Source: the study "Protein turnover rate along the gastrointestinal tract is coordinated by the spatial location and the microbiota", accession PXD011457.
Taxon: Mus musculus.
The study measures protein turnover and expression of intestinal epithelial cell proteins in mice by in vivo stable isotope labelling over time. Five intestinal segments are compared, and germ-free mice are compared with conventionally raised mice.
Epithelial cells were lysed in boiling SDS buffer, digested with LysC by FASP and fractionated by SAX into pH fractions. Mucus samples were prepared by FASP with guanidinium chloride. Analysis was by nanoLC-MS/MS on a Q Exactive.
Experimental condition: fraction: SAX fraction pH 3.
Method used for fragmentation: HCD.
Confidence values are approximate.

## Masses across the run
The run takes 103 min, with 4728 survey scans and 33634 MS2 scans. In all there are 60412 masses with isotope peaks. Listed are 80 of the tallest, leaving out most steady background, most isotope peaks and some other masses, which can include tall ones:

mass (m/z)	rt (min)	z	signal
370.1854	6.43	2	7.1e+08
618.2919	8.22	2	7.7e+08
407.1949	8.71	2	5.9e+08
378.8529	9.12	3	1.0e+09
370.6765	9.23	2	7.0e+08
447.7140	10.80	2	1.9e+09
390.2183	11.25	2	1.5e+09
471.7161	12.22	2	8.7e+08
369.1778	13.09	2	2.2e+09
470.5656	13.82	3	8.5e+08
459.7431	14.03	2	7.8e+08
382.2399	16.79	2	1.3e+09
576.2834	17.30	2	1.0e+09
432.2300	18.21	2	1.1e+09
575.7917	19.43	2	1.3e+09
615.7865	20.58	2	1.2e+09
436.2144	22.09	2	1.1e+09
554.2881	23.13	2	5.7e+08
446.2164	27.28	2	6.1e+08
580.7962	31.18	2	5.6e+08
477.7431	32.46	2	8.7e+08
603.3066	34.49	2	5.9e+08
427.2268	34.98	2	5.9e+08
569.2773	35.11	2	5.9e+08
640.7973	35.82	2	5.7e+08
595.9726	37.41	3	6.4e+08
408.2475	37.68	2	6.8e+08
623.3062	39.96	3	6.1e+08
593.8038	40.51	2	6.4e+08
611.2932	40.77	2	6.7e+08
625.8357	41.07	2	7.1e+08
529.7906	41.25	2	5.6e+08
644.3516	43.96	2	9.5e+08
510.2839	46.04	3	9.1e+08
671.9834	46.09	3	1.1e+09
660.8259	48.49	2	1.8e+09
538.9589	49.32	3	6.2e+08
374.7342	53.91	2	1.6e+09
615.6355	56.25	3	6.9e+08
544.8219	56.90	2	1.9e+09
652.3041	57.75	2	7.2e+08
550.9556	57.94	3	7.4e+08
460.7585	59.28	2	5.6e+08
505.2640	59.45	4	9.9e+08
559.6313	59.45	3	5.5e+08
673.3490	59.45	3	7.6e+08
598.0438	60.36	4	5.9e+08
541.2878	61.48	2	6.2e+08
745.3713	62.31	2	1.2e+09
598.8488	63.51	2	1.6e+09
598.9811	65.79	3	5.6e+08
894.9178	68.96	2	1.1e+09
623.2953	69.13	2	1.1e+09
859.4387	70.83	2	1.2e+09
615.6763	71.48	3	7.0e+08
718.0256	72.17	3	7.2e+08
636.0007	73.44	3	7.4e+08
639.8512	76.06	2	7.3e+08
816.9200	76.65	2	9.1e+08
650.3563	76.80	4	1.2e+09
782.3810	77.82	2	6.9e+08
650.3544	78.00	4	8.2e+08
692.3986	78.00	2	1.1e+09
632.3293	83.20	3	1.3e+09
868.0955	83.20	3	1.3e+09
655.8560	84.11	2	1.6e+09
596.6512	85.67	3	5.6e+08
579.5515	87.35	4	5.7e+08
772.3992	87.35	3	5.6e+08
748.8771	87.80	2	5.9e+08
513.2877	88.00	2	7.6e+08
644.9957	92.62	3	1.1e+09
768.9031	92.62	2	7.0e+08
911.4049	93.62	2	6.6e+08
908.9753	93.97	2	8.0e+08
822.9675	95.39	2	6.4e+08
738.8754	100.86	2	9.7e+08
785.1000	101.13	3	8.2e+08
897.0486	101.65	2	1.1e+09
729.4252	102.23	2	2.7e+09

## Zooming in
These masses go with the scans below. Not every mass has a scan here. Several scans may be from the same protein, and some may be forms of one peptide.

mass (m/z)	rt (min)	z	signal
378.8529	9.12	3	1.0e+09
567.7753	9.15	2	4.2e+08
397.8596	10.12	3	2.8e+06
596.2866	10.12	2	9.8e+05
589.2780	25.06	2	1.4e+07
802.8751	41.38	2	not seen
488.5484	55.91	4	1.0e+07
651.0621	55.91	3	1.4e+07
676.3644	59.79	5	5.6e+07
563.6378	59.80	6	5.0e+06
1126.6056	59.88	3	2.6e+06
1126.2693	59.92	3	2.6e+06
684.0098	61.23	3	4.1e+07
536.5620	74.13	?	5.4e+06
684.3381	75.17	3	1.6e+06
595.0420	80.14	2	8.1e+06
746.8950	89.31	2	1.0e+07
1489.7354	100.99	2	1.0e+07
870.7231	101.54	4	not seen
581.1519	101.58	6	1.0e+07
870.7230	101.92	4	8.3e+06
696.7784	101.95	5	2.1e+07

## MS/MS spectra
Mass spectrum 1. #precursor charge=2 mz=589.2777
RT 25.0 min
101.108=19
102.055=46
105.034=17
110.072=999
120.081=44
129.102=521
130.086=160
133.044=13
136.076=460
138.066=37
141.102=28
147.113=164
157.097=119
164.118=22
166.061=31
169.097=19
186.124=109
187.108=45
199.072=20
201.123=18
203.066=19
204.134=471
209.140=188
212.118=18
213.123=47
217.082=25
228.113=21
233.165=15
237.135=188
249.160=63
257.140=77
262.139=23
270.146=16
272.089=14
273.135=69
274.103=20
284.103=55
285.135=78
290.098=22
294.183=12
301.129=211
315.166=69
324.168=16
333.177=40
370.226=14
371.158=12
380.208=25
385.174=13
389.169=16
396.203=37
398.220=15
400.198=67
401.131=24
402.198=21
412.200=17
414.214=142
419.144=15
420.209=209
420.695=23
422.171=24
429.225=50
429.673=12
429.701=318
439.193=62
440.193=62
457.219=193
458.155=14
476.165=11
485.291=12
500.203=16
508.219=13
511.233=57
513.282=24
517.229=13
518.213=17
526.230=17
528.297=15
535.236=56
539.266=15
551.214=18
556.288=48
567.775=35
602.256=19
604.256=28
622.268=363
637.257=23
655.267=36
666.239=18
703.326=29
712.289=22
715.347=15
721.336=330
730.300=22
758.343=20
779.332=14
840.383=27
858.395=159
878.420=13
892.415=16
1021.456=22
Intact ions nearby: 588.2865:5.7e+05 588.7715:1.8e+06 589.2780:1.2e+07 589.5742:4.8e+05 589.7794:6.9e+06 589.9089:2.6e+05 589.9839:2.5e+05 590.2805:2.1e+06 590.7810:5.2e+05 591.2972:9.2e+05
Candidate: (+43.01)-LYHVSDSEGK
How sure: 0.90
Matched peaks: 101.108 is K immonium | 102.055 is E immonium | 110.072 is H immonium | 129.102 is a1 | 130.086 is y1-NH3 | 136.076 is Y immonium | 147.113 is y1 | 157.097 is b1 | 186.124 is y2-H2O | 187.108 is y2-NH3 | 199.072 is int. SE-H2O | 203.066 is int. SD | 204.134 is y2 | 209.140 is int. HV-CO | 217.082 is int. SE | 237.135 is int. HV | 272.089 is int. SDS-H2O | 273.135 is int. YH-CO | 274.103 is int. SEG | 290.098 is int. SDS | 301.129 is int. YH | 315.166 is y3-H2O | 324.168 is int. HVS | 333.177 is y3 | 389.169 is int. VSDS | 400.198 is int. YHV | 402.198 is y4-H2O | 419.144 is int. SDSE | 420.209 is y4 | 420.695 is y8-H2O++ | 429.225 is a3 | 429.701 is y8++ | 439.193 is int. HVSD | 457.219 is b3 | 511.233 is y9++ | 517.229 is y5-H2O | 518.213 is y5-NH3 | 535.236 is y5 | 556.288 is b4 | 604.256 is y6-H2O | 622.268 is y6 | 703.326 is y7-H2O | 721.336 is y7 | 758.343 is b6 | 840.383 is y8-H2O | 858.395 is y8 | 1021.456 is y9

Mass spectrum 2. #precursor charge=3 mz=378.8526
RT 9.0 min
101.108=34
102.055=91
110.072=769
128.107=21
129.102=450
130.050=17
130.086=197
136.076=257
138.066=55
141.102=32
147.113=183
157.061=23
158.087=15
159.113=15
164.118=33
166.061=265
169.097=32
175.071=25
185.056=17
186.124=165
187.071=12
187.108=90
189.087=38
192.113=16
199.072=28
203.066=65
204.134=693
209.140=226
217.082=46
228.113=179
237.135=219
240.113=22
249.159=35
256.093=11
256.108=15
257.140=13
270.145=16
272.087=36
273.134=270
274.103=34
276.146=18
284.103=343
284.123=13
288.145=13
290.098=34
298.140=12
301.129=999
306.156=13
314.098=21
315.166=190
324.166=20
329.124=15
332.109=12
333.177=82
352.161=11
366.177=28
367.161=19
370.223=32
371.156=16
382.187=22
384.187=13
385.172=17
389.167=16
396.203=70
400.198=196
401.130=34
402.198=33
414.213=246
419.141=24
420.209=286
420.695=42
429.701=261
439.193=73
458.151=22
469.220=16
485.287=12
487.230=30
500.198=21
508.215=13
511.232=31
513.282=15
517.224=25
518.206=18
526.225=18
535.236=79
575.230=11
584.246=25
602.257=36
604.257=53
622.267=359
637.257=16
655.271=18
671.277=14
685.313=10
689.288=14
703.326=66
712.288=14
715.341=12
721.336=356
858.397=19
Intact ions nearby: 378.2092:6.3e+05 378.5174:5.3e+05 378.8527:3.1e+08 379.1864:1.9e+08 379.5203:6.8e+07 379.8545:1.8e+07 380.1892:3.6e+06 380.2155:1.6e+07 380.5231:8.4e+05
Compared with scan 1, this peptide measures about 43.00 Da lighter. Shared peaks include scan 1's y3, y4, y5, y6, y7, y8, y8++ and y9++. Shifted by that mass: scan 1's b3 to 414.213, b4 to 513.282, b6 to 715.341.
Candidate: LYHVSDSEGK
How sure: 0.99
Matched peaks: 101.108 is K immonium | 102.055 is E immonium | 110.072 is H immonium | 129.102 is y1-H2O | 130.086 is y1-NH3 | 136.076 is Y immonium | 147.113 is y1 | 158.087 is y3-H2O++ | 175.071 is int. SD-CO | 185.056 is int. SD-H2O | 186.124 is y2-H2O | 187.071 is int. EG | 187.108 is y2-NH3 | 189.087 is int. SE-CO | 199.072 is int. SE-H2O | 203.066 is int. SD | 204.134 is y2 | 209.140 is int. HV-CO | 217.082 is int. SE | 237.135 is int. HV | 249.159 is a2 | 256.093 is int. SEG-H2O | 272.087 is int. SDS-H2O | 273.134 is int. YH-CO | 274.103 is int. SEG | 290.098 is int. SDS | 301.129 is int. YH | 306.156 is int. HVS-H2O | 314.098 is int. DSE-H2O | 315.166 is y3-H2O | 324.166 is int. HVS | 332.109 is int. DSE | 333.177 is y3 | 389.167 is int. VSDS | 396.203 is b3-H2O | 400.198 is int. YHV | 402.198 is y4-H2O | 414.213 is b3 | 419.141 is int. SDSE | 420.209 is y4 | 420.695 is y8-H2O++ | 429.701 is y8++ | 439.193 is int. HVSD | 485.287 is a4 | 487.230 is int. YHVS | 511.232 is y9++ | 513.282 is b4 | 517.224 is y5-H2O | 518.206 is y5-NH3 | 535.236 is y5 | 604.257 is y6-H2O | 622.267 is y6 | 703.326 is y7-H2O | 715.341 is b6 | 721.336 is y7 | 858.397 is y8

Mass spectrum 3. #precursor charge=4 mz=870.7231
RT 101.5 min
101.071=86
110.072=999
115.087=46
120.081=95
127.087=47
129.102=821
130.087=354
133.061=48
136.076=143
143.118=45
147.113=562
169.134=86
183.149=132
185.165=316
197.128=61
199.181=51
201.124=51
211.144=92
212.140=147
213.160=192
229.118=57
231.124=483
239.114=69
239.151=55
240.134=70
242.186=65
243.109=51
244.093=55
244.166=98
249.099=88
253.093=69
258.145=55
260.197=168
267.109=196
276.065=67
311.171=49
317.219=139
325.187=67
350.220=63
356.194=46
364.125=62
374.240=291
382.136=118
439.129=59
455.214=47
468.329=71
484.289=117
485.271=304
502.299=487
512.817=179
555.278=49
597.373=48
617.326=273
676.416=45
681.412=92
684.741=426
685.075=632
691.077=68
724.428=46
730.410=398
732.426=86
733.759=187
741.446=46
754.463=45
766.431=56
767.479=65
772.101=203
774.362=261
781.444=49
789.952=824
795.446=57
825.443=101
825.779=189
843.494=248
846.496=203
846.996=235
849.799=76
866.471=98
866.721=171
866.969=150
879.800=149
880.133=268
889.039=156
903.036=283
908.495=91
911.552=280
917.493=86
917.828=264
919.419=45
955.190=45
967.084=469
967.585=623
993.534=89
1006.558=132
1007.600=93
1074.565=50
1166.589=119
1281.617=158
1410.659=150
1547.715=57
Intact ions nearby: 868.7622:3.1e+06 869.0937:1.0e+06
Candidate: LVVREVATRPLTQDLLKHEDC(+57.02)YILDQGGLK
How sure: 0.99
Matched peaks: 101.071 is Q immonium | 110.072 is H immonium | 129.102 is y1-H2O | 130.087 is y1-NH3 | 136.076 is Y immonium | 147.113 is y1 | 183.149 is int. PL-CO | 185.165 is a2 | 201.124 is int. EV-CO | 211.144 is int. PL | 213.160 is b2 | 229.118 is int. EV | 239.114 is int. HE-CO | 242.186 is y2-H2O | 243.109 is int. QGG | 244.093 is int. QD | 249.099 is int. HE-H2O | 260.197 is y2 | 267.109 is int. HE | 276.065 is int. DC(+57.02) | 317.219 is y3 | 356.194 is int. QGGL | 364.125 is int. HED-H2O | 374.240 is y4 | 382.136 is int. HED | 439.129 is int. DC(+57.02)Y | 468.329 is b4 | 484.289 is int. VVRE | 485.271 is y5-NH3 | 502.299 is y5 | 512.817 is b9++ | 555.278 is int. PLTQD | 597.373 is b5 | 617.326 is y6 | 730.410 is y7 | 733.759 is b19+++ | 767.479 is b7 | 772.101 is b20+++ | 774.362 is y13++ | 781.444 is b14-NH3++ | 789.952 is b14++ | 825.443 is b21+++ | 825.779 is b21+++ 13C | 843.494 is y8 | 846.496 is b15++ | 846.996 is b15++ 13C | 866.471 is parent-NH3++++ | 866.721 is parent-NH3++++ 13C | 866.969 is parent-NH3++++ 13C2 | 879.800 is b22+++ | 880.133 is b22+++ 13C | 903.036 is b16++ | 917.493 is b23+++ | 917.828 is b23+++ 13C | 955.190 is b24+++ | 967.084 is b17++ | 967.585 is b17++ 13C | 993.534 is b25+++ | 1006.558 is y9 | 1007.600 is b9-NH3 | 1166.589 is y10 | 1281.617 is y11 | 1410.659 is y12 | 1547.715 is y13

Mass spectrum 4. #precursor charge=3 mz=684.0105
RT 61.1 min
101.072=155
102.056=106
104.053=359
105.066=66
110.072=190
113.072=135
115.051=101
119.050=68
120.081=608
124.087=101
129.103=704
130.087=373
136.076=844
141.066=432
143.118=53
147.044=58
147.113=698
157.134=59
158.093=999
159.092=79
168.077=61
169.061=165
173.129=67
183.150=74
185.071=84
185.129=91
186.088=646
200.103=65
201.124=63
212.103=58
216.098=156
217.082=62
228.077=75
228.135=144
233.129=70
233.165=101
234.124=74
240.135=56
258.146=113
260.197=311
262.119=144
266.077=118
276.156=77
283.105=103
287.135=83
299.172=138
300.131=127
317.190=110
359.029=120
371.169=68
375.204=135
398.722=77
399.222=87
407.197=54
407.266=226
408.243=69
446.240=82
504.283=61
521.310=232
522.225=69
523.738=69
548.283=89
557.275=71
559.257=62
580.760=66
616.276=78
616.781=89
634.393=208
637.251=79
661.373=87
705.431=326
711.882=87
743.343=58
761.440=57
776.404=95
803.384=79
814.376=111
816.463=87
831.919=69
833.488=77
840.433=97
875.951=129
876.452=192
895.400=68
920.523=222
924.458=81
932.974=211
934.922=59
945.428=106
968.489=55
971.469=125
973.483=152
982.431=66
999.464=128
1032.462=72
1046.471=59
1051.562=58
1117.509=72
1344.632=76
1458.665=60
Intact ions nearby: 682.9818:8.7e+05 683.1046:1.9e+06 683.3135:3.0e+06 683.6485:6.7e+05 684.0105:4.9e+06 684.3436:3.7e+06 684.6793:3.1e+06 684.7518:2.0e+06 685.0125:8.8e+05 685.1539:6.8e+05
Candidate: NANAQERSGAMSQALNFIK
How sure: 0.99
Matched peaks: 101.072 is Q immonium | 102.056 is E immonium | 104.053 is M immonium | 120.081 is F immonium | 129.103 is y1-H2O | 130.087 is y1-NH3 | 147.113 is y1 | 157.134 is int. AL-CO | 158.093 is a2 | 168.077 is b2-H2O | 169.061 is b2-NH3 | 185.129 is int. AL | 186.088 is b2 | 200.103 is int. AQ | 216.098 is int. SQ | 228.135 is int. LN | 234.124 is int. NF-CO | 260.197 is y2 | 262.119 is int. NF | 283.105 is b3-NH3 | 287.135 is int. SQA | 299.172 is int. ALN | 300.131 is b3 | 371.169 is b4 | 375.204 is int. LNF | 407.266 is y3 | 446.240 is int. ALNF | 504.283 is y4-NH3 | 521.310 is y4 | 634.393 is y5 | 705.431 is y6 | 711.882 is y13++ | 776.404 is y14++ | 816.463 is y7-NH3 | 831.919 is y15-NH3++ | 833.488 is y7 | 840.433 is y15++ | 875.951 is y16++ | 876.452 is y16++ 13C | 920.523 is y8 | 924.458 is y17-NH3++ | 932.974 is y17++ | 968.489 is y18++ | 971.469 is a10 | 982.431 is b10-NH3 | 999.464 is b10 | 1051.562 is y9

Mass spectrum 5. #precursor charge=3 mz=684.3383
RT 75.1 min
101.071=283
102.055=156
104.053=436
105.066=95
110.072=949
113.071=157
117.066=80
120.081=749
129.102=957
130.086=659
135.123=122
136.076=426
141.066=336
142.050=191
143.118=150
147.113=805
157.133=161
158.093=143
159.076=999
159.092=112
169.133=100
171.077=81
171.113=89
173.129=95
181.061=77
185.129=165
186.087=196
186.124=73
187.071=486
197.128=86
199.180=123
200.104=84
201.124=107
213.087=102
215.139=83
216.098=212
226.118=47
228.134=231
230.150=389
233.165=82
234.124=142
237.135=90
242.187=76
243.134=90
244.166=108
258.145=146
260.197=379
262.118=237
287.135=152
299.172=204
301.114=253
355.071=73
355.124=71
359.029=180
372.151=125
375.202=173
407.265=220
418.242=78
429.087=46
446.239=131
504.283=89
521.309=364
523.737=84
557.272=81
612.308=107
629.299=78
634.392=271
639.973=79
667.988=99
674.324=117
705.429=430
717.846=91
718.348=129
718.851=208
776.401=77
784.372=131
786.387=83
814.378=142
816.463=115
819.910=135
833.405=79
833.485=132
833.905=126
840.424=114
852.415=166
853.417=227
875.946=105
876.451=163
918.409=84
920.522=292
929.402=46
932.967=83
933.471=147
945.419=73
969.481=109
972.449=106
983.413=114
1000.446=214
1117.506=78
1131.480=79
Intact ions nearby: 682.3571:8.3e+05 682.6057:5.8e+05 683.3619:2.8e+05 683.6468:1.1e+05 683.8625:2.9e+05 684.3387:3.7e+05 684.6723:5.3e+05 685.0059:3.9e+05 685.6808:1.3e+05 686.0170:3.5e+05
Relative to scan 4, this peptide measures about 0.98 Da heavier. Recurring here: that scan's y5, y6, y7, y8, y14++, y15++, y16++ and y17++. Shifted by that mass: that scan's b2 to 187.071, b3 to 301.114, b4 to 372.151, b10 to 1000.446.
Candidate: N(+0.98)ANAQERSGAMSQALNFIK
How sure: 0.65
Other candidates: NAN(+0.98)AQERSGAMSQALNFIK (0.30)
Matched peaks (top candidate): 101.071 is Q immonium | 102.055 is E immonium | 104.053 is M immonium | 120.081 is F immonium | 129.102 is y1-H2O | 130.086 is y1-NH3 | 147.113 is y1 | 159.076 is a2 | 187.071 is b2 | 216.098 is int. SGA | 242.187 is y2-H2O | 260.197 is y2 | 287.135 is int. SQA | 299.172 is int. ALN | 301.114 is b3 | 355.124 is b4-NH3 | 372.151 is b4 | 375.202 is int. LNF | 407.265 is y3 | 446.239 is int. ALNF | 504.283 is y4-NH3 | 521.309 is y4 | 634.392 is y5 | 705.429 is y6 | 776.401 is y14++ | 816.463 is y7-NH3 | 833.485 is y7 | 840.424 is y15++ | 875.946 is y16++ | 876.451 is y16++ 13C | 920.522 is y8 | 929.402 is b9 | 932.967 is y17++ | 933.471 is y17++ 13C | 972.449 is a10 | 983.413 is b10-NH3 | 1000.446 is b10 | 1131.480 is b11

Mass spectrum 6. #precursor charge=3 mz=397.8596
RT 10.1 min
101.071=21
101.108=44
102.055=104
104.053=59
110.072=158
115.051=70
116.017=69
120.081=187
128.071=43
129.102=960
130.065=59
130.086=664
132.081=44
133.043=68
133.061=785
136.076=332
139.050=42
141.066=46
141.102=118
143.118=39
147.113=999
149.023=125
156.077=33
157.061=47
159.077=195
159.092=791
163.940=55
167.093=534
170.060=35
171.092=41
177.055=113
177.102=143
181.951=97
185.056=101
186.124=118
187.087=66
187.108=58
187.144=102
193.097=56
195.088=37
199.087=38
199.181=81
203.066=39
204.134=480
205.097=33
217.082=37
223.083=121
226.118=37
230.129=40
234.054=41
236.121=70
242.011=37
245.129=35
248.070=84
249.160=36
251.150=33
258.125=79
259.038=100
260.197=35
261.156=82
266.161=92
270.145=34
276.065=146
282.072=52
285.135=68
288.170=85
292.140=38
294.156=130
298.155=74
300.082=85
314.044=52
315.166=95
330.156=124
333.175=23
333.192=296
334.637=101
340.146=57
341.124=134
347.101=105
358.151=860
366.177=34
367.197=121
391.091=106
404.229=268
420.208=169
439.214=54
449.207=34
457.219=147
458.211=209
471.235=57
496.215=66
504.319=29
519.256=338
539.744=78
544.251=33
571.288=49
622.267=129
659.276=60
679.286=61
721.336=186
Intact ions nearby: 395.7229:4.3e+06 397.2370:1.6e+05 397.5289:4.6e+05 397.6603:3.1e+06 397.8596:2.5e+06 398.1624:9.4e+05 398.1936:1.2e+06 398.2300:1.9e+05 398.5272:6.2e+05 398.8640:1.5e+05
Relative to scan 2, the neutral mass is about 57.02 Da heavier. The peaks in common include that scan's y1, y2, y3, y4, y6 and y7. Moved by the same mass, divided by the ion's charge: scan 2's b3 to 471.235, y8++ to 458.211, y9++ to 539.744.
Candidate: LYH(+57.02)VSDSEGK
How sure: 0.85
Matched peaks: 101.108 is K immonium | 102.055 is E immonium | 110.072 is H immonium | 129.102 is y1-H2O | 130.086 is y1-NH3 | 136.076 is Y immonium | 147.113 is y1 | 167.093 is y3++ | 186.124 is y2-H2O | 187.108 is y2-NH3 | 204.134 is y2 | 236.121 is b3++ | 249.160 is a2 | 315.166 is y3-H2O | 333.175 is y3 | 420.208 is y4 | 449.207 is y8-H2O++ | 457.219 is int. YH(+57.02)V | 458.211 is y8++ | 471.235 is b3 | 496.215 is int. H(+57.02)VSD | 539.744 is y9++ | 544.251 is int. YH(+57.02)VS | 622.267 is y6 | 721.336 is y7

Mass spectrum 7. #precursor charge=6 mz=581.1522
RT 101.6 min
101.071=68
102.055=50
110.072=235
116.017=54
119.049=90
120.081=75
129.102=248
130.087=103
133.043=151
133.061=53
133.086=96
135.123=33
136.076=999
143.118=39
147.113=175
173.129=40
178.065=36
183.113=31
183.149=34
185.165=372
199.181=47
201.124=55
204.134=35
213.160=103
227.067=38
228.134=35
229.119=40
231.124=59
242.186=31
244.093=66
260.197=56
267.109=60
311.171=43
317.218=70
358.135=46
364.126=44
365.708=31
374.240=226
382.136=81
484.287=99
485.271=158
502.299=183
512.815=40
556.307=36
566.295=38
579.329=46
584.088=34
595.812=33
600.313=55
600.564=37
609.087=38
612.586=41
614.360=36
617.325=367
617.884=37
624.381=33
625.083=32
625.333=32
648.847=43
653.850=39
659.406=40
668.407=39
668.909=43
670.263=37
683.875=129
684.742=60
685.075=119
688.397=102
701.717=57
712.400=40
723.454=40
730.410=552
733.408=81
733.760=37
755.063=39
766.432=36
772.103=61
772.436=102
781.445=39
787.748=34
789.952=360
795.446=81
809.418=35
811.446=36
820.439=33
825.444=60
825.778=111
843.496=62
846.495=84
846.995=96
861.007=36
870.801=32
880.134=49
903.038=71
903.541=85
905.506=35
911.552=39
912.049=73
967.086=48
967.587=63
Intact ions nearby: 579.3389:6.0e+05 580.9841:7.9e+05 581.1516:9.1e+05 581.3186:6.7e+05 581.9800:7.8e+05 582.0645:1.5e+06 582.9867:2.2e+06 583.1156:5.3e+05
Candidate: LVVREVATRPLTQDLLKHEDC(+57.02)YILDQGGLK selected as M+2
How sure: 0.99
Matched peaks: 101.071 is Q immonium | 102.055 is E immonium | 110.072 is H immonium | 129.102 is y1-H2O | 130.087 is y1-NH3 | 133.043 is C(cam) immonium | 136.076 is Y immonium | 147.113 is y1 | 185.165 is a2 | 201.124 is int. EV-CO | 213.160 is b2 | 228.134 is int. GGL | 229.119 is int. EV | 242.186 is y2-H2O | 244.093 is int. QD | 260.197 is y2 | 267.109 is int. HE | 317.218 is y3 | 358.135 is int. DQGG | 364.126 is int. HED-H2O | 365.708 is y7++ | 374.240 is y4 | 382.136 is int. HED | 484.287 is int. VVRE | 485.271 is y5-NH3 | 502.299 is y5 | 512.815 is b9++ | 617.325 is y6 | 617.884 is b11++ | 659.406 is b12-H2O++ | 668.407 is b12++ | 668.909 is b12++ 13C | 712.400 is y7-H2O | 730.410 is y7 | 733.760 is b19+++ | 772.103 is b20+++ | 772.436 is b20+++ 13C | 781.445 is b14-NH3++ | 789.952 is b14++ | 825.444 is b21+++ | 825.778 is b21+++ 13C | 843.496 is y8 | 846.495 is b15++ | 846.995 is b15++ 13C | 903.038 is b16++ | 903.541 is b16++ 13C | 967.086 is b17++ | 967.587 is b17++ 13C

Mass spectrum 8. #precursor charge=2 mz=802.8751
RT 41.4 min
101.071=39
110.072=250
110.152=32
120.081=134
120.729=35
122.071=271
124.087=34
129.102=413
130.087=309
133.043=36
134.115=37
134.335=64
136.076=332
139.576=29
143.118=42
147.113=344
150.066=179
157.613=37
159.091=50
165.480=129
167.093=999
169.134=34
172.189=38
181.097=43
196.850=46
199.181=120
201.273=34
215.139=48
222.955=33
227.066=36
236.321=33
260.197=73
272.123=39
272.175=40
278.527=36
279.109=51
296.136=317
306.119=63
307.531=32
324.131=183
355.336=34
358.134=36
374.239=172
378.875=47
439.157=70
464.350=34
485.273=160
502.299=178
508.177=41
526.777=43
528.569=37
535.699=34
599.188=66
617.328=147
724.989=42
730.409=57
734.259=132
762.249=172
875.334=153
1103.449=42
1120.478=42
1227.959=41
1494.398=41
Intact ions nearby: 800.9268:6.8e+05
Relative to scan 3, the neutral mass is about 1875.13 Da lighter. Recurring here: that scan's y1, y2, y4, y5, y6 and y7.
Candidate: (+57.02)-HEDC(+57.02)YILDQGGLK
How sure: 0.65
Other candidates: H(+57.02)EDC(+57.02)YILDQGGLK (0.05)
Matched peaks (top candidate): 101.071 is Q immonium | 110.072 is H immonium | 129.102 is y1-H2O | 130.087 is y1-NH3 | 133.043 is C(cam) immonium | 136.076 is Y immonium | 147.113 is y1 | 167.093 is a1 | 260.197 is y2 | 296.136 is a2 | 306.119 is b2-H2O | 324.131 is b2 | 358.134 is int. DQGG | 374.239 is y4 | 439.157 is b3 | 485.273 is y5-NH3 | 502.299 is y5 | 599.188 is b4 | 617.328 is y6 | 730.409 is y7 | 734.259 is a5 | 762.249 is b5 | 875.334 is b6 | 1103.449 is b8

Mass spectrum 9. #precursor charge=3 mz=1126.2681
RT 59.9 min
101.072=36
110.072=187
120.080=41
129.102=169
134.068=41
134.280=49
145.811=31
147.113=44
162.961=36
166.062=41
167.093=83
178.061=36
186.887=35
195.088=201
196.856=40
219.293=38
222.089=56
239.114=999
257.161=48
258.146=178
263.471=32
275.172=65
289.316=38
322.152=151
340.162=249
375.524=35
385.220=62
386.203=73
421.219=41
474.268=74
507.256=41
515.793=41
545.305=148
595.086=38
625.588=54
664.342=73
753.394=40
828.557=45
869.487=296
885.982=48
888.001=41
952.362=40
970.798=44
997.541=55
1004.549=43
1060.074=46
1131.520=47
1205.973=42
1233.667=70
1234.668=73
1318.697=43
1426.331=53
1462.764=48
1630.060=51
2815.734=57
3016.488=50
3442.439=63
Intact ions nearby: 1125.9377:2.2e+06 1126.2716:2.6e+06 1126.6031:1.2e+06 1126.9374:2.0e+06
Candidate: THTVGSVAKVEQVKFDALTMHVQPQVAAQQK selected as M+1
How sure: 0.90
Matched peaks: 101.072 is Q immonium | 110.072 is H immonium | 120.080 is F immonium | 129.102 is y1-H2O | 147.113 is y1 | 239.114 is b2 | 257.161 is y2-H2O | 258.146 is y2-NH3 | 275.172 is y2 | 322.152 is b3-H2O | 340.162 is b3 | 385.220 is y3-H2O | 386.203 is y3-NH3 | 421.219 is b4-H2O | 474.268 is y4 | 545.305 is y5 | 664.342 is b7-H2O | 753.394 is b8 | 869.487 is y8 | 997.541 is y9 | 1233.667 is y11 | 1234.668 is y11 13C

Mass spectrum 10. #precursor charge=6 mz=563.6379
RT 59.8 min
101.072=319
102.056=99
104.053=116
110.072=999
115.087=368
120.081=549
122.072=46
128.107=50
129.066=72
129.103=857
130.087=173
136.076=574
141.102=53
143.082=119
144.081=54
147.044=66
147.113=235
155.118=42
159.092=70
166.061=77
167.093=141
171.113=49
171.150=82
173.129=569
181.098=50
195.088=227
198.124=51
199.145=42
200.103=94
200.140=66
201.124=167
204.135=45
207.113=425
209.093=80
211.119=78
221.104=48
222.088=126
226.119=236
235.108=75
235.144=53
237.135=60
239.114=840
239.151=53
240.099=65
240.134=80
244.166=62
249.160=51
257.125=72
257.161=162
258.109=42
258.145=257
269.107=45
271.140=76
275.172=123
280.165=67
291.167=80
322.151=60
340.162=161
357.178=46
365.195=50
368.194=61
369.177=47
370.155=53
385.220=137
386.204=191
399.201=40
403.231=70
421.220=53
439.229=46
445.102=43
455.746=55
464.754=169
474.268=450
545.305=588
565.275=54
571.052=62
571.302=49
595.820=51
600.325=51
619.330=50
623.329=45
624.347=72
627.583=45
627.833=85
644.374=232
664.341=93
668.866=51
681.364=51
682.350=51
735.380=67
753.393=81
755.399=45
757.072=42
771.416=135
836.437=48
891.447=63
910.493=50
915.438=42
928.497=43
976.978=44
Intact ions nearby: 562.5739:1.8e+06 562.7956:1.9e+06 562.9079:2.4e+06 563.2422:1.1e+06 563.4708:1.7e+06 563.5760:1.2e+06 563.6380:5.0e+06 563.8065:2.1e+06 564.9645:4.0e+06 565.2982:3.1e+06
Candidate: THTVGSVAKVEQVKFDALTMHVQPQVAAQQK selected as M+1
How sure: 0.90
Matched peaks: 101.072 is Q immonium | 102.056 is E immonium | 104.053 is M immonium | 110.072 is H immonium | 115.087 is int. AA-CO | 120.081 is F immonium | 129.103 is y1-H2O | 130.087 is y1-NH3 | 143.082 is int. AA | 147.113 is y1 | 171.113 is int. VA | 173.129 is int. TV-CO | 198.124 is int. QP-CO | 200.103 is int. AQ | 200.140 is int. AK | 201.124 is int. TV | 211.119 is a2 | 221.104 is b2-H2O | 226.119 is int. QP | 237.135 is int. HV | 239.114 is b2 | 240.099 is int. EQ-H2O | 257.125 is int. QQ | 257.161 is y2-H2O | 258.109 is int. EQ | 258.145 is y2-NH3 | 269.107 is int. MH | 271.140 is int. AAQ | 275.172 is y2 | 322.151 is b3-H2O | 340.162 is b3 | 357.178 is int. VEQ | 365.195 is int. HVQ | 368.194 is b8-H2O++ | 370.155 is int. TMH | 385.220 is y3-H2O | 386.204 is y3-NH3 | 399.201 is int. AAQQ | 403.231 is y3 | 421.220 is b4-H2O | 439.229 is b4 | 474.268 is y4 | 545.305 is y5 | 565.275 is b6-H2O | 619.330 is b12++ | 644.374 is y6 | 664.341 is b7-H2O | 668.866 is b13++ | 682.350 is b7 | 735.380 is b8-H2O | 753.393 is b8 | 755.399 is y7-NH3 | 836.437 is b23+++

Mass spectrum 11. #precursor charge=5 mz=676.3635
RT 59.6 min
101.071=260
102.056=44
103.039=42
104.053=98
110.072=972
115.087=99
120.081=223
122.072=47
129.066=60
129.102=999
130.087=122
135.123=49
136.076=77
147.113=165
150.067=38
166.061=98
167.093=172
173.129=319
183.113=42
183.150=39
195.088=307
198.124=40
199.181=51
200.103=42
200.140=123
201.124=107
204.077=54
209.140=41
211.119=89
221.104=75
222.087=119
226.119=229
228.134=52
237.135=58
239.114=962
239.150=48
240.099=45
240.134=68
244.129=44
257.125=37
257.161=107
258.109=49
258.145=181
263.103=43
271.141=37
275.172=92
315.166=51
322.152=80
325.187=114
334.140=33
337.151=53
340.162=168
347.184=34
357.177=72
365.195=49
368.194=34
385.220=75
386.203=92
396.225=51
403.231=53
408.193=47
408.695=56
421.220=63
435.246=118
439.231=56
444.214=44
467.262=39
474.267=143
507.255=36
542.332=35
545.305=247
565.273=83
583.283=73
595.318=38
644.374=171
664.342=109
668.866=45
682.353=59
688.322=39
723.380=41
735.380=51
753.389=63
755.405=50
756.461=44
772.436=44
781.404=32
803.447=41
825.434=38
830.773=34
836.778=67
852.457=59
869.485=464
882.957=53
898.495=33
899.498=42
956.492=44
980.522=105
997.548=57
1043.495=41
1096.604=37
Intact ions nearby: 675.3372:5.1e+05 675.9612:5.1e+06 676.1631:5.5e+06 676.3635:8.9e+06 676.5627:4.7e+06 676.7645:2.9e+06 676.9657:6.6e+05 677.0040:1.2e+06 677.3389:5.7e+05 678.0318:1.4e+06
Candidate: THTVGSVAKVEQVKFDALTMHVQPQVAAQQK selected as M+2
How sure: 0.99
Matched peaks: 101.071 is Q immonium | 102.056 is E immonium | 104.053 is M immonium | 110.072 is H immonium | 120.081 is F immonium | 129.102 is y1-H2O | 130.087 is y1-NH3 | 147.113 is y1 | 173.129 is int. TV-CO | 183.113 is int. TV-H2O | 198.124 is int. QP-CO | 200.103 is int. AQ | 200.140 is int. AK | 201.124 is int. TV | 209.140 is int. HV-CO | 211.119 is a2 | 221.104 is b2-H2O | 226.119 is int. QP | 228.134 is int. QV | 237.135 is int. HV | 239.114 is b2 | 240.099 is int. EQ-H2O | 244.129 is int. VGS | 257.125 is int. QQ | 257.161 is y2-H2O | 258.109 is int. EQ | 258.145 is y2-NH3 | 263.103 is int. FD | 271.141 is int. AAQ | 275.172 is y2 | 315.166 is int. GSVA | 322.152 is b3-H2O | 325.187 is int. VQP | 334.140 is int. FDA | 340.162 is b3 | 357.177 is int. VEQ | 365.195 is int. HVQ | 368.194 is b8-H2O++ | 385.220 is y3-H2O | 386.203 is y3-NH3 | 396.225 is int. PQVA | 403.231 is y3 | 421.220 is b4-H2O | 435.246 is y8++ | 439.231 is b4 | 467.262 is int. PQVAA | 474.267 is y4 | 545.305 is y5 | 565.273 is b6-H2O | 583.283 is b6 | 595.318 is int. PQVAAQ | 644.374 is y6 | 664.342 is b7-H2O | 668.866 is b13++ | 682.353 is b7 | 735.380 is b8-H2O | 753.389 is b8 | 755.405 is y7-NH3 | 772.436 is y7 | 852.457 is y8-NH3 | 869.485 is y8 | 882.957 is y16++ | 956.492 is y17++ | 980.522 is y9-NH3 | 997.548 is y9 | 1096.604 is y10

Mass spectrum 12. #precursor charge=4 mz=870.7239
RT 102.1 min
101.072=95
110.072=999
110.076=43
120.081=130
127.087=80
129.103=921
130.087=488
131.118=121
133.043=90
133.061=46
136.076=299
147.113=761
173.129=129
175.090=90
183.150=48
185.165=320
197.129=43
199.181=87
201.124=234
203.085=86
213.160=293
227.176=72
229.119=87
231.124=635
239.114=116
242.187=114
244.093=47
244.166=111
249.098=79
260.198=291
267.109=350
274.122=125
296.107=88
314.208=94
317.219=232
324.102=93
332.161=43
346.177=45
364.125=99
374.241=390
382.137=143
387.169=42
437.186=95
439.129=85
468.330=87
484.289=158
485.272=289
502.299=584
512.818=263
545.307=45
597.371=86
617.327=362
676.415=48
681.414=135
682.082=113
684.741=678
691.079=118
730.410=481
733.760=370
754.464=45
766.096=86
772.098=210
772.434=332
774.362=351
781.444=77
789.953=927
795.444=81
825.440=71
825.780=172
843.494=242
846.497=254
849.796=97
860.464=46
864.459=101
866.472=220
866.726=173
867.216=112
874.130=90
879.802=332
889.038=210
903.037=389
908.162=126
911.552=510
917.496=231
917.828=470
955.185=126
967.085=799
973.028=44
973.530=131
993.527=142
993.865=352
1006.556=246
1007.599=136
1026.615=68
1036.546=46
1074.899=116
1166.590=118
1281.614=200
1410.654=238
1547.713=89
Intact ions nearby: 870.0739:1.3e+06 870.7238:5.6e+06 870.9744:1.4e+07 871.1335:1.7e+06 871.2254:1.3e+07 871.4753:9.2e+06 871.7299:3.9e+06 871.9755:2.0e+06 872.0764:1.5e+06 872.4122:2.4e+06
Same precursor as scan 3. Shared peaks include that scan's y7, y8, y9, y10, y11, y12, y13 and y13++.
Candidate: LVVREVATRPLTQDLLKHEDC(+57.02)YILDQGGLK
How sure: 0.99
Matched peaks: 101.072 is Q immonium | 110.072 is H immonium | 129.103 is y1-H2O | 130.087 is y1-NH3 | 133.043 is C(cam) immonium | 136.076 is Y immonium | 147.113 is y1 | 185.165 is a2 | 199.181 is int. LL-CO | 201.124 is int. EV-CO | 213.160 is b2 | 227.176 is int. LL | 229.119 is int. EV | 239.114 is int. HE-CO | 242.187 is y2-H2O | 244.093 is int. QD | 249.098 is int. HE-H2O | 260.198 is y2 | 267.109 is int. HE | 296.107 is int. C(+57.02)Y-CO | 317.219 is y3 | 324.102 is int. C(+57.02)Y | 364.125 is int. HED-H2O | 374.241 is y4 | 382.137 is int. HED | 437.186 is int. C(+57.02)YI | 439.129 is int. DC(+57.02)Y | 468.330 is b4 | 484.289 is int. VVRE | 485.272 is y5-NH3 | 502.299 is y5 | 512.818 is b9++ | 597.371 is b5 | 617.327 is y6 | 730.410 is y7 | 733.760 is b19+++ | 772.098 is b20+++ | 772.434 is b20+++ 13C | 774.362 is y13++ | 781.444 is b14-NH3++ | 789.953 is b14++ | 825.440 is b21+++ | 825.780 is b21+++ 13C | 843.494 is y8 | 846.497 is b15++ | 866.472 is parent-NH3++++ | 866.726 is parent-NH3++++ 13C | 879.802 is b22+++ | 903.037 is b16++ | 917.496 is b23+++ | 917.828 is b23+++ 13C | 955.185 is b24+++ | 967.085 is b17++ | 993.527 is b25+++ | 993.865 is b25+++ 13C | 1006.556 is y9 | 1007.599 is b9-NH3 | 1026.615 is b18-H2O++ | 1166.590 is y10 | 1281.614 is y11 | 1410.654 is y12 | 1547.713 is y13

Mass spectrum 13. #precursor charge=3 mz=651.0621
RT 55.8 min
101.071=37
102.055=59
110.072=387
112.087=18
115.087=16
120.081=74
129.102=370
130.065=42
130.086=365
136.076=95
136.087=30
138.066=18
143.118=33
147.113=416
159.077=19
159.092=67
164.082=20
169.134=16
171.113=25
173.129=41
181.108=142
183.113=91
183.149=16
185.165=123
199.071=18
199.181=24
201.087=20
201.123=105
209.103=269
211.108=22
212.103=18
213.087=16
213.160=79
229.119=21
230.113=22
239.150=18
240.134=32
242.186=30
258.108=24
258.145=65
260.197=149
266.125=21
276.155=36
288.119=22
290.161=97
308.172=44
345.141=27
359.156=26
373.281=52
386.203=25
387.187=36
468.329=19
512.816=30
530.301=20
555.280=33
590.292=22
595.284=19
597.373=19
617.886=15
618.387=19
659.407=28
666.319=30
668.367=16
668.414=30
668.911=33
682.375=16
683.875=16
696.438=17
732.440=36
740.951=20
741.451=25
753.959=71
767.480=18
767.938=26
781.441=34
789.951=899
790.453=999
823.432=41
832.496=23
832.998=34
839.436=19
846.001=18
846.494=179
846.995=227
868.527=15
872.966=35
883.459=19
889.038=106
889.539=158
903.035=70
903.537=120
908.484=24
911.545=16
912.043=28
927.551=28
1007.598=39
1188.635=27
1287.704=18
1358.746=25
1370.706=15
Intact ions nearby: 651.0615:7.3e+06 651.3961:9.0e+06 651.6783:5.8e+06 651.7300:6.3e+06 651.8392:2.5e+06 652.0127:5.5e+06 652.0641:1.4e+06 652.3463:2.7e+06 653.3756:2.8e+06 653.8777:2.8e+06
Against scan 3, the neutral mass is about 1528.70 Da lighter. Shared peaks include that scan's b5, b7, b9++, b14++, b15++, b16++, y1 and y2.
Candidate: LVVREVATRPLTQDLLK
How sure: 0.99
Matched peaks: 101.071 is Q immonium | 102.055 is E immonium | 112.087 is R-NH3 immonium | 129.102 is y1-H2O | 130.086 is y1-NH3 | 147.113 is y1 | 185.165 is a2 | 213.160 is b2 | 242.186 is y2-H2O | 260.197 is y2 | 345.141 is int. TQD | 373.281 is y3 | 468.329 is b4 | 512.816 is b9++ | 555.280 is int. PLTQD | 597.373 is b5 | 617.886 is b11++ | 618.387 is b11++ 13C | 659.407 is b12-H2O++ | 668.414 is b12++ | 668.911 is b12++ 13C | 696.438 is b6 | 732.440 is b13++ | 767.480 is b7 | 781.441 is b14-NH3++ | 789.951 is b14++ | 790.453 is b14++ 13C | 846.494 is b15++ | 846.995 is b15++ 13C | 868.527 is b8 | 903.035 is b16++ | 903.537 is b16++ 13C | 927.551 is y8 | 1007.598 is b9-NH3

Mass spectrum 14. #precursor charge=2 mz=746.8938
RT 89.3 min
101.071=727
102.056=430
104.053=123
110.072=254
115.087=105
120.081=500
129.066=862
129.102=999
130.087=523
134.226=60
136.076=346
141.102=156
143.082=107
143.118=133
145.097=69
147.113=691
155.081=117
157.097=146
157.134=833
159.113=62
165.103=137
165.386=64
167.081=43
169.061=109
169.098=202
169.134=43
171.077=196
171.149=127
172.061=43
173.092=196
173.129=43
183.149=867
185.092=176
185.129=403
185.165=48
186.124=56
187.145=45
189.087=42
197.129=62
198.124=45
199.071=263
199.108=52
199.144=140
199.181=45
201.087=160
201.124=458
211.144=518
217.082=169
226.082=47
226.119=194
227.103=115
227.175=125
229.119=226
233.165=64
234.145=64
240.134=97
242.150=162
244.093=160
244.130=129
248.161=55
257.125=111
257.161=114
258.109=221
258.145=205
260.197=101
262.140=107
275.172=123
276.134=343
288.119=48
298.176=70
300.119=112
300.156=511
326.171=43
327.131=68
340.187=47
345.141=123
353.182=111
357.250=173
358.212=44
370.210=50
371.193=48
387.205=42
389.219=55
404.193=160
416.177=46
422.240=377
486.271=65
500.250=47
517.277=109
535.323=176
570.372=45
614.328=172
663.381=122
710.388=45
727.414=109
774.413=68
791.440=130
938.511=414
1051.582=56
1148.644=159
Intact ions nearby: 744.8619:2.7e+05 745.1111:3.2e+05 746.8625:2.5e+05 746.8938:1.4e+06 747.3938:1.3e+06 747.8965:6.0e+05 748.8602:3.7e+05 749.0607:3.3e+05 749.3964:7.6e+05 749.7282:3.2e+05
Candidate: GAESPIFQQLFQK
How sure: 0.99
Matched peaks: 101.071 is a2 | 102.056 is E immonium | 120.081 is F immonium | 129.066 is b2 | 129.102 is y1-H2O | 130.087 is y1-NH3 | 147.113 is y1 | 257.161 is y2-H2O | 258.109 is b3 | 258.145 is y2-NH3 | 275.172 is y2 | 288.119 is int. AES | 298.176 is int. SPI | 327.131 is b4-H2O | 345.141 is b4 | 358.212 is int. PIF | 370.210 is int. QQL | 389.219 is int. IFQ | 404.193 is int. FQQ | 422.240 is y3 | 486.271 is int. PIFQ | 517.277 is int. IFQQ | 535.323 is y4 | 614.328 is int. PIFQQ | 663.381 is y5 | 727.414 is int. PIFQQL | 774.413 is y6-NH3 | 791.440 is y6 | 938.511 is y7 | 1148.644 is y9

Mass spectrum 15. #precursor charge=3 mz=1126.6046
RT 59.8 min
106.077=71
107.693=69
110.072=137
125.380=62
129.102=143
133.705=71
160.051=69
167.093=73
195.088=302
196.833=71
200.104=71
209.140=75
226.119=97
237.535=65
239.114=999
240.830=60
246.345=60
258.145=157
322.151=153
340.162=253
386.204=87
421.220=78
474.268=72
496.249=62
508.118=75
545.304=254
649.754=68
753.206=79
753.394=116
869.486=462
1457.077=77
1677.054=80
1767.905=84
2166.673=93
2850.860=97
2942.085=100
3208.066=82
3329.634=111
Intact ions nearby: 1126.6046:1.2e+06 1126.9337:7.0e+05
Candidate: THTVGSVAKVEQVKFDALTMHVQPQVAAQQK selected as M+2
How sure: 0.60
Matched peaks: 110.072 is H immonium | 129.102 is y1-H2O | 200.104 is int. AQ | 226.119 is int. QP | 239.114 is b2 | 258.145 is y2-NH3 | 322.151 is b3-H2O | 340.162 is b3 | 386.204 is y3-NH3 | 421.220 is b4-H2O | 474.268 is y4 | 496.249 is b5 | 545.304 is y5 | 753.394 is b8 | 869.486 is y8

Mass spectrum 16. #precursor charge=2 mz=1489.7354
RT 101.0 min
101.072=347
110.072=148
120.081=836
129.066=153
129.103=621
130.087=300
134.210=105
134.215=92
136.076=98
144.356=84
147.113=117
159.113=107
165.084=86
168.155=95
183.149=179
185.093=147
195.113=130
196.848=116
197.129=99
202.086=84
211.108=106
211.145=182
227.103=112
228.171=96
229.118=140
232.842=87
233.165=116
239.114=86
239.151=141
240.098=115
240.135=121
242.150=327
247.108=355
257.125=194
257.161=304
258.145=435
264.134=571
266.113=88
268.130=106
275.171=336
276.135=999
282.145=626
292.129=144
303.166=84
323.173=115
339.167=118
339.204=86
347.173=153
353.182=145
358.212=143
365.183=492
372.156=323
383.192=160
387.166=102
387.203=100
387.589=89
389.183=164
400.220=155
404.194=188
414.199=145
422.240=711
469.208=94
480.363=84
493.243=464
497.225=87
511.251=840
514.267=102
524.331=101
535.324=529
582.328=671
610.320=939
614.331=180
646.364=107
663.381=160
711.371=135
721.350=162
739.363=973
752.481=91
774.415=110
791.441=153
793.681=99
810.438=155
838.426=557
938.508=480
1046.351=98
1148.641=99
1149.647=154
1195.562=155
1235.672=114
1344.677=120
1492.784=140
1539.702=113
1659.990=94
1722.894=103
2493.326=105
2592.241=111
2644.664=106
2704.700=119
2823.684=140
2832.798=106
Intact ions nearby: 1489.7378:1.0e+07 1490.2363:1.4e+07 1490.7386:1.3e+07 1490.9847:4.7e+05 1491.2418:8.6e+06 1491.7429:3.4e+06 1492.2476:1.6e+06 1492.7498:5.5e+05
Against scan 14, the neutral mass is about 1485.68 Da heavier. Shared peaks include scan 14's y1, y2, y3, y4, y5, y6, y7 and y9.
Candidate: QYPPSTQVEVQNDGAESPIFQQLFQK
How sure: 0.90
Matched peaks: 101.072 is a1 | 120.081 is F immonium | 129.103 is y1-H2O | 130.087 is y1-NH3 | 136.076 is Y immonium | 147.113 is y1 | 257.161 is y2-H2O | 258.145 is y2-NH3 | 264.134 is a2 | 275.171 is y2 | 282.145 is int. PPS | 292.129 is b2 | 358.212 is int. PIF | 372.156 is b3-NH3 | 383.192 is int. PPST | 389.183 is b3 | 404.194 is int. FQQ | 414.199 is int. PSTQ | 422.240 is y3 | 469.208 is b4-NH3 | 511.251 is int. PPSTQ | 535.324 is y4 | 610.320 is int. PPSTQV | 614.331 is int. PIFQQ | 663.381 is y5 | 774.415 is y6-NH3 | 791.441 is y6 | 938.508 is y7 | 1148.641 is y9 | 1235.672 is y10 | 1492.784 is y13

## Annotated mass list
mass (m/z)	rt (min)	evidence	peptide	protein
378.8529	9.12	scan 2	LYHVSDSEGK	Vil1
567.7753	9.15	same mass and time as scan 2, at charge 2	LYHVSDSEGK	Vil1
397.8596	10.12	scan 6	LYH(+57.02)VSDSEGK	Vil1
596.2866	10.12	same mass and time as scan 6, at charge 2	LYH(+57.02)VSDSEGK	Vil1
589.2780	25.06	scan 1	(+43.01)-LYHVSDSEGK	Vil1
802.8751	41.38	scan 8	(+57.02)-HEDC(+57.02)YILDQGGLK (uncertain)	Vil1, if the peptide is right
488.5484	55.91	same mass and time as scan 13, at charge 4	LVVREVATRPLTQDLLK	Vil1
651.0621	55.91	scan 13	LVVREVATRPLTQDLLK	Vil1
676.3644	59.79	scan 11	THTVGSVAKVEQVKFDALTMHVQPQVAAQQK selected as M+2	Vil1
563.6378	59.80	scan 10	THTVGSVAKVEQVKFDALTMHVQPQVAAQQK selected as M+1	Vil1
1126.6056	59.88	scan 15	THTVGSVAKVEQVKFDALTMHVQPQVAAQQK selected as M+2 (uncertain)	Vil1, if the peptide is right
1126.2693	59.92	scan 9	THTVGSVAKVEQVKFDALTMHVQPQVAAQQK selected as M+1	Vil1
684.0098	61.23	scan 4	NANAQERSGAMSQALNFIK	Vil1
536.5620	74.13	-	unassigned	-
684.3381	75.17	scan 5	N(+0.98)ANAQERSGAMSQALNFIK (site uncertain)	Vil1
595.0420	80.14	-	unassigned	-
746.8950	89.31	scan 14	GAESPIFQQLFQK	Vil1
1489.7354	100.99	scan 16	QYPPSTQVEVQNDGAESPIFQQLFQK	Vil1
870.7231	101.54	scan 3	LVVREVATRPLTQDLLKHEDC(+57.02)YILDQGGLK	Vil1
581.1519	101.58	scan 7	LVVREVATRPLTQDLLKHEDC(+57.02)YILDQGGLK selected as M+2	Vil1
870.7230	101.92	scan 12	LVVREVATRPLTQDLLKHEDC(+57.02)YILDQGGLK	Vil1
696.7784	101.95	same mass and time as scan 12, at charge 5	LVVREVATRPLTQDLLKHEDC(+57.02)YILDQGGLK	Vil1

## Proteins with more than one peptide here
- Scans 1, 2, 3, 4, 5, 6, 7, 9, 10, 11, 12, 13, 14 and 16: 7 peptides of Villin-1 (Vil1, Q62468). These scans cover residues 255-294, 302-320, 323-348 and 361-391 of its 827 residues. Scans 8 and 15 may belong here too.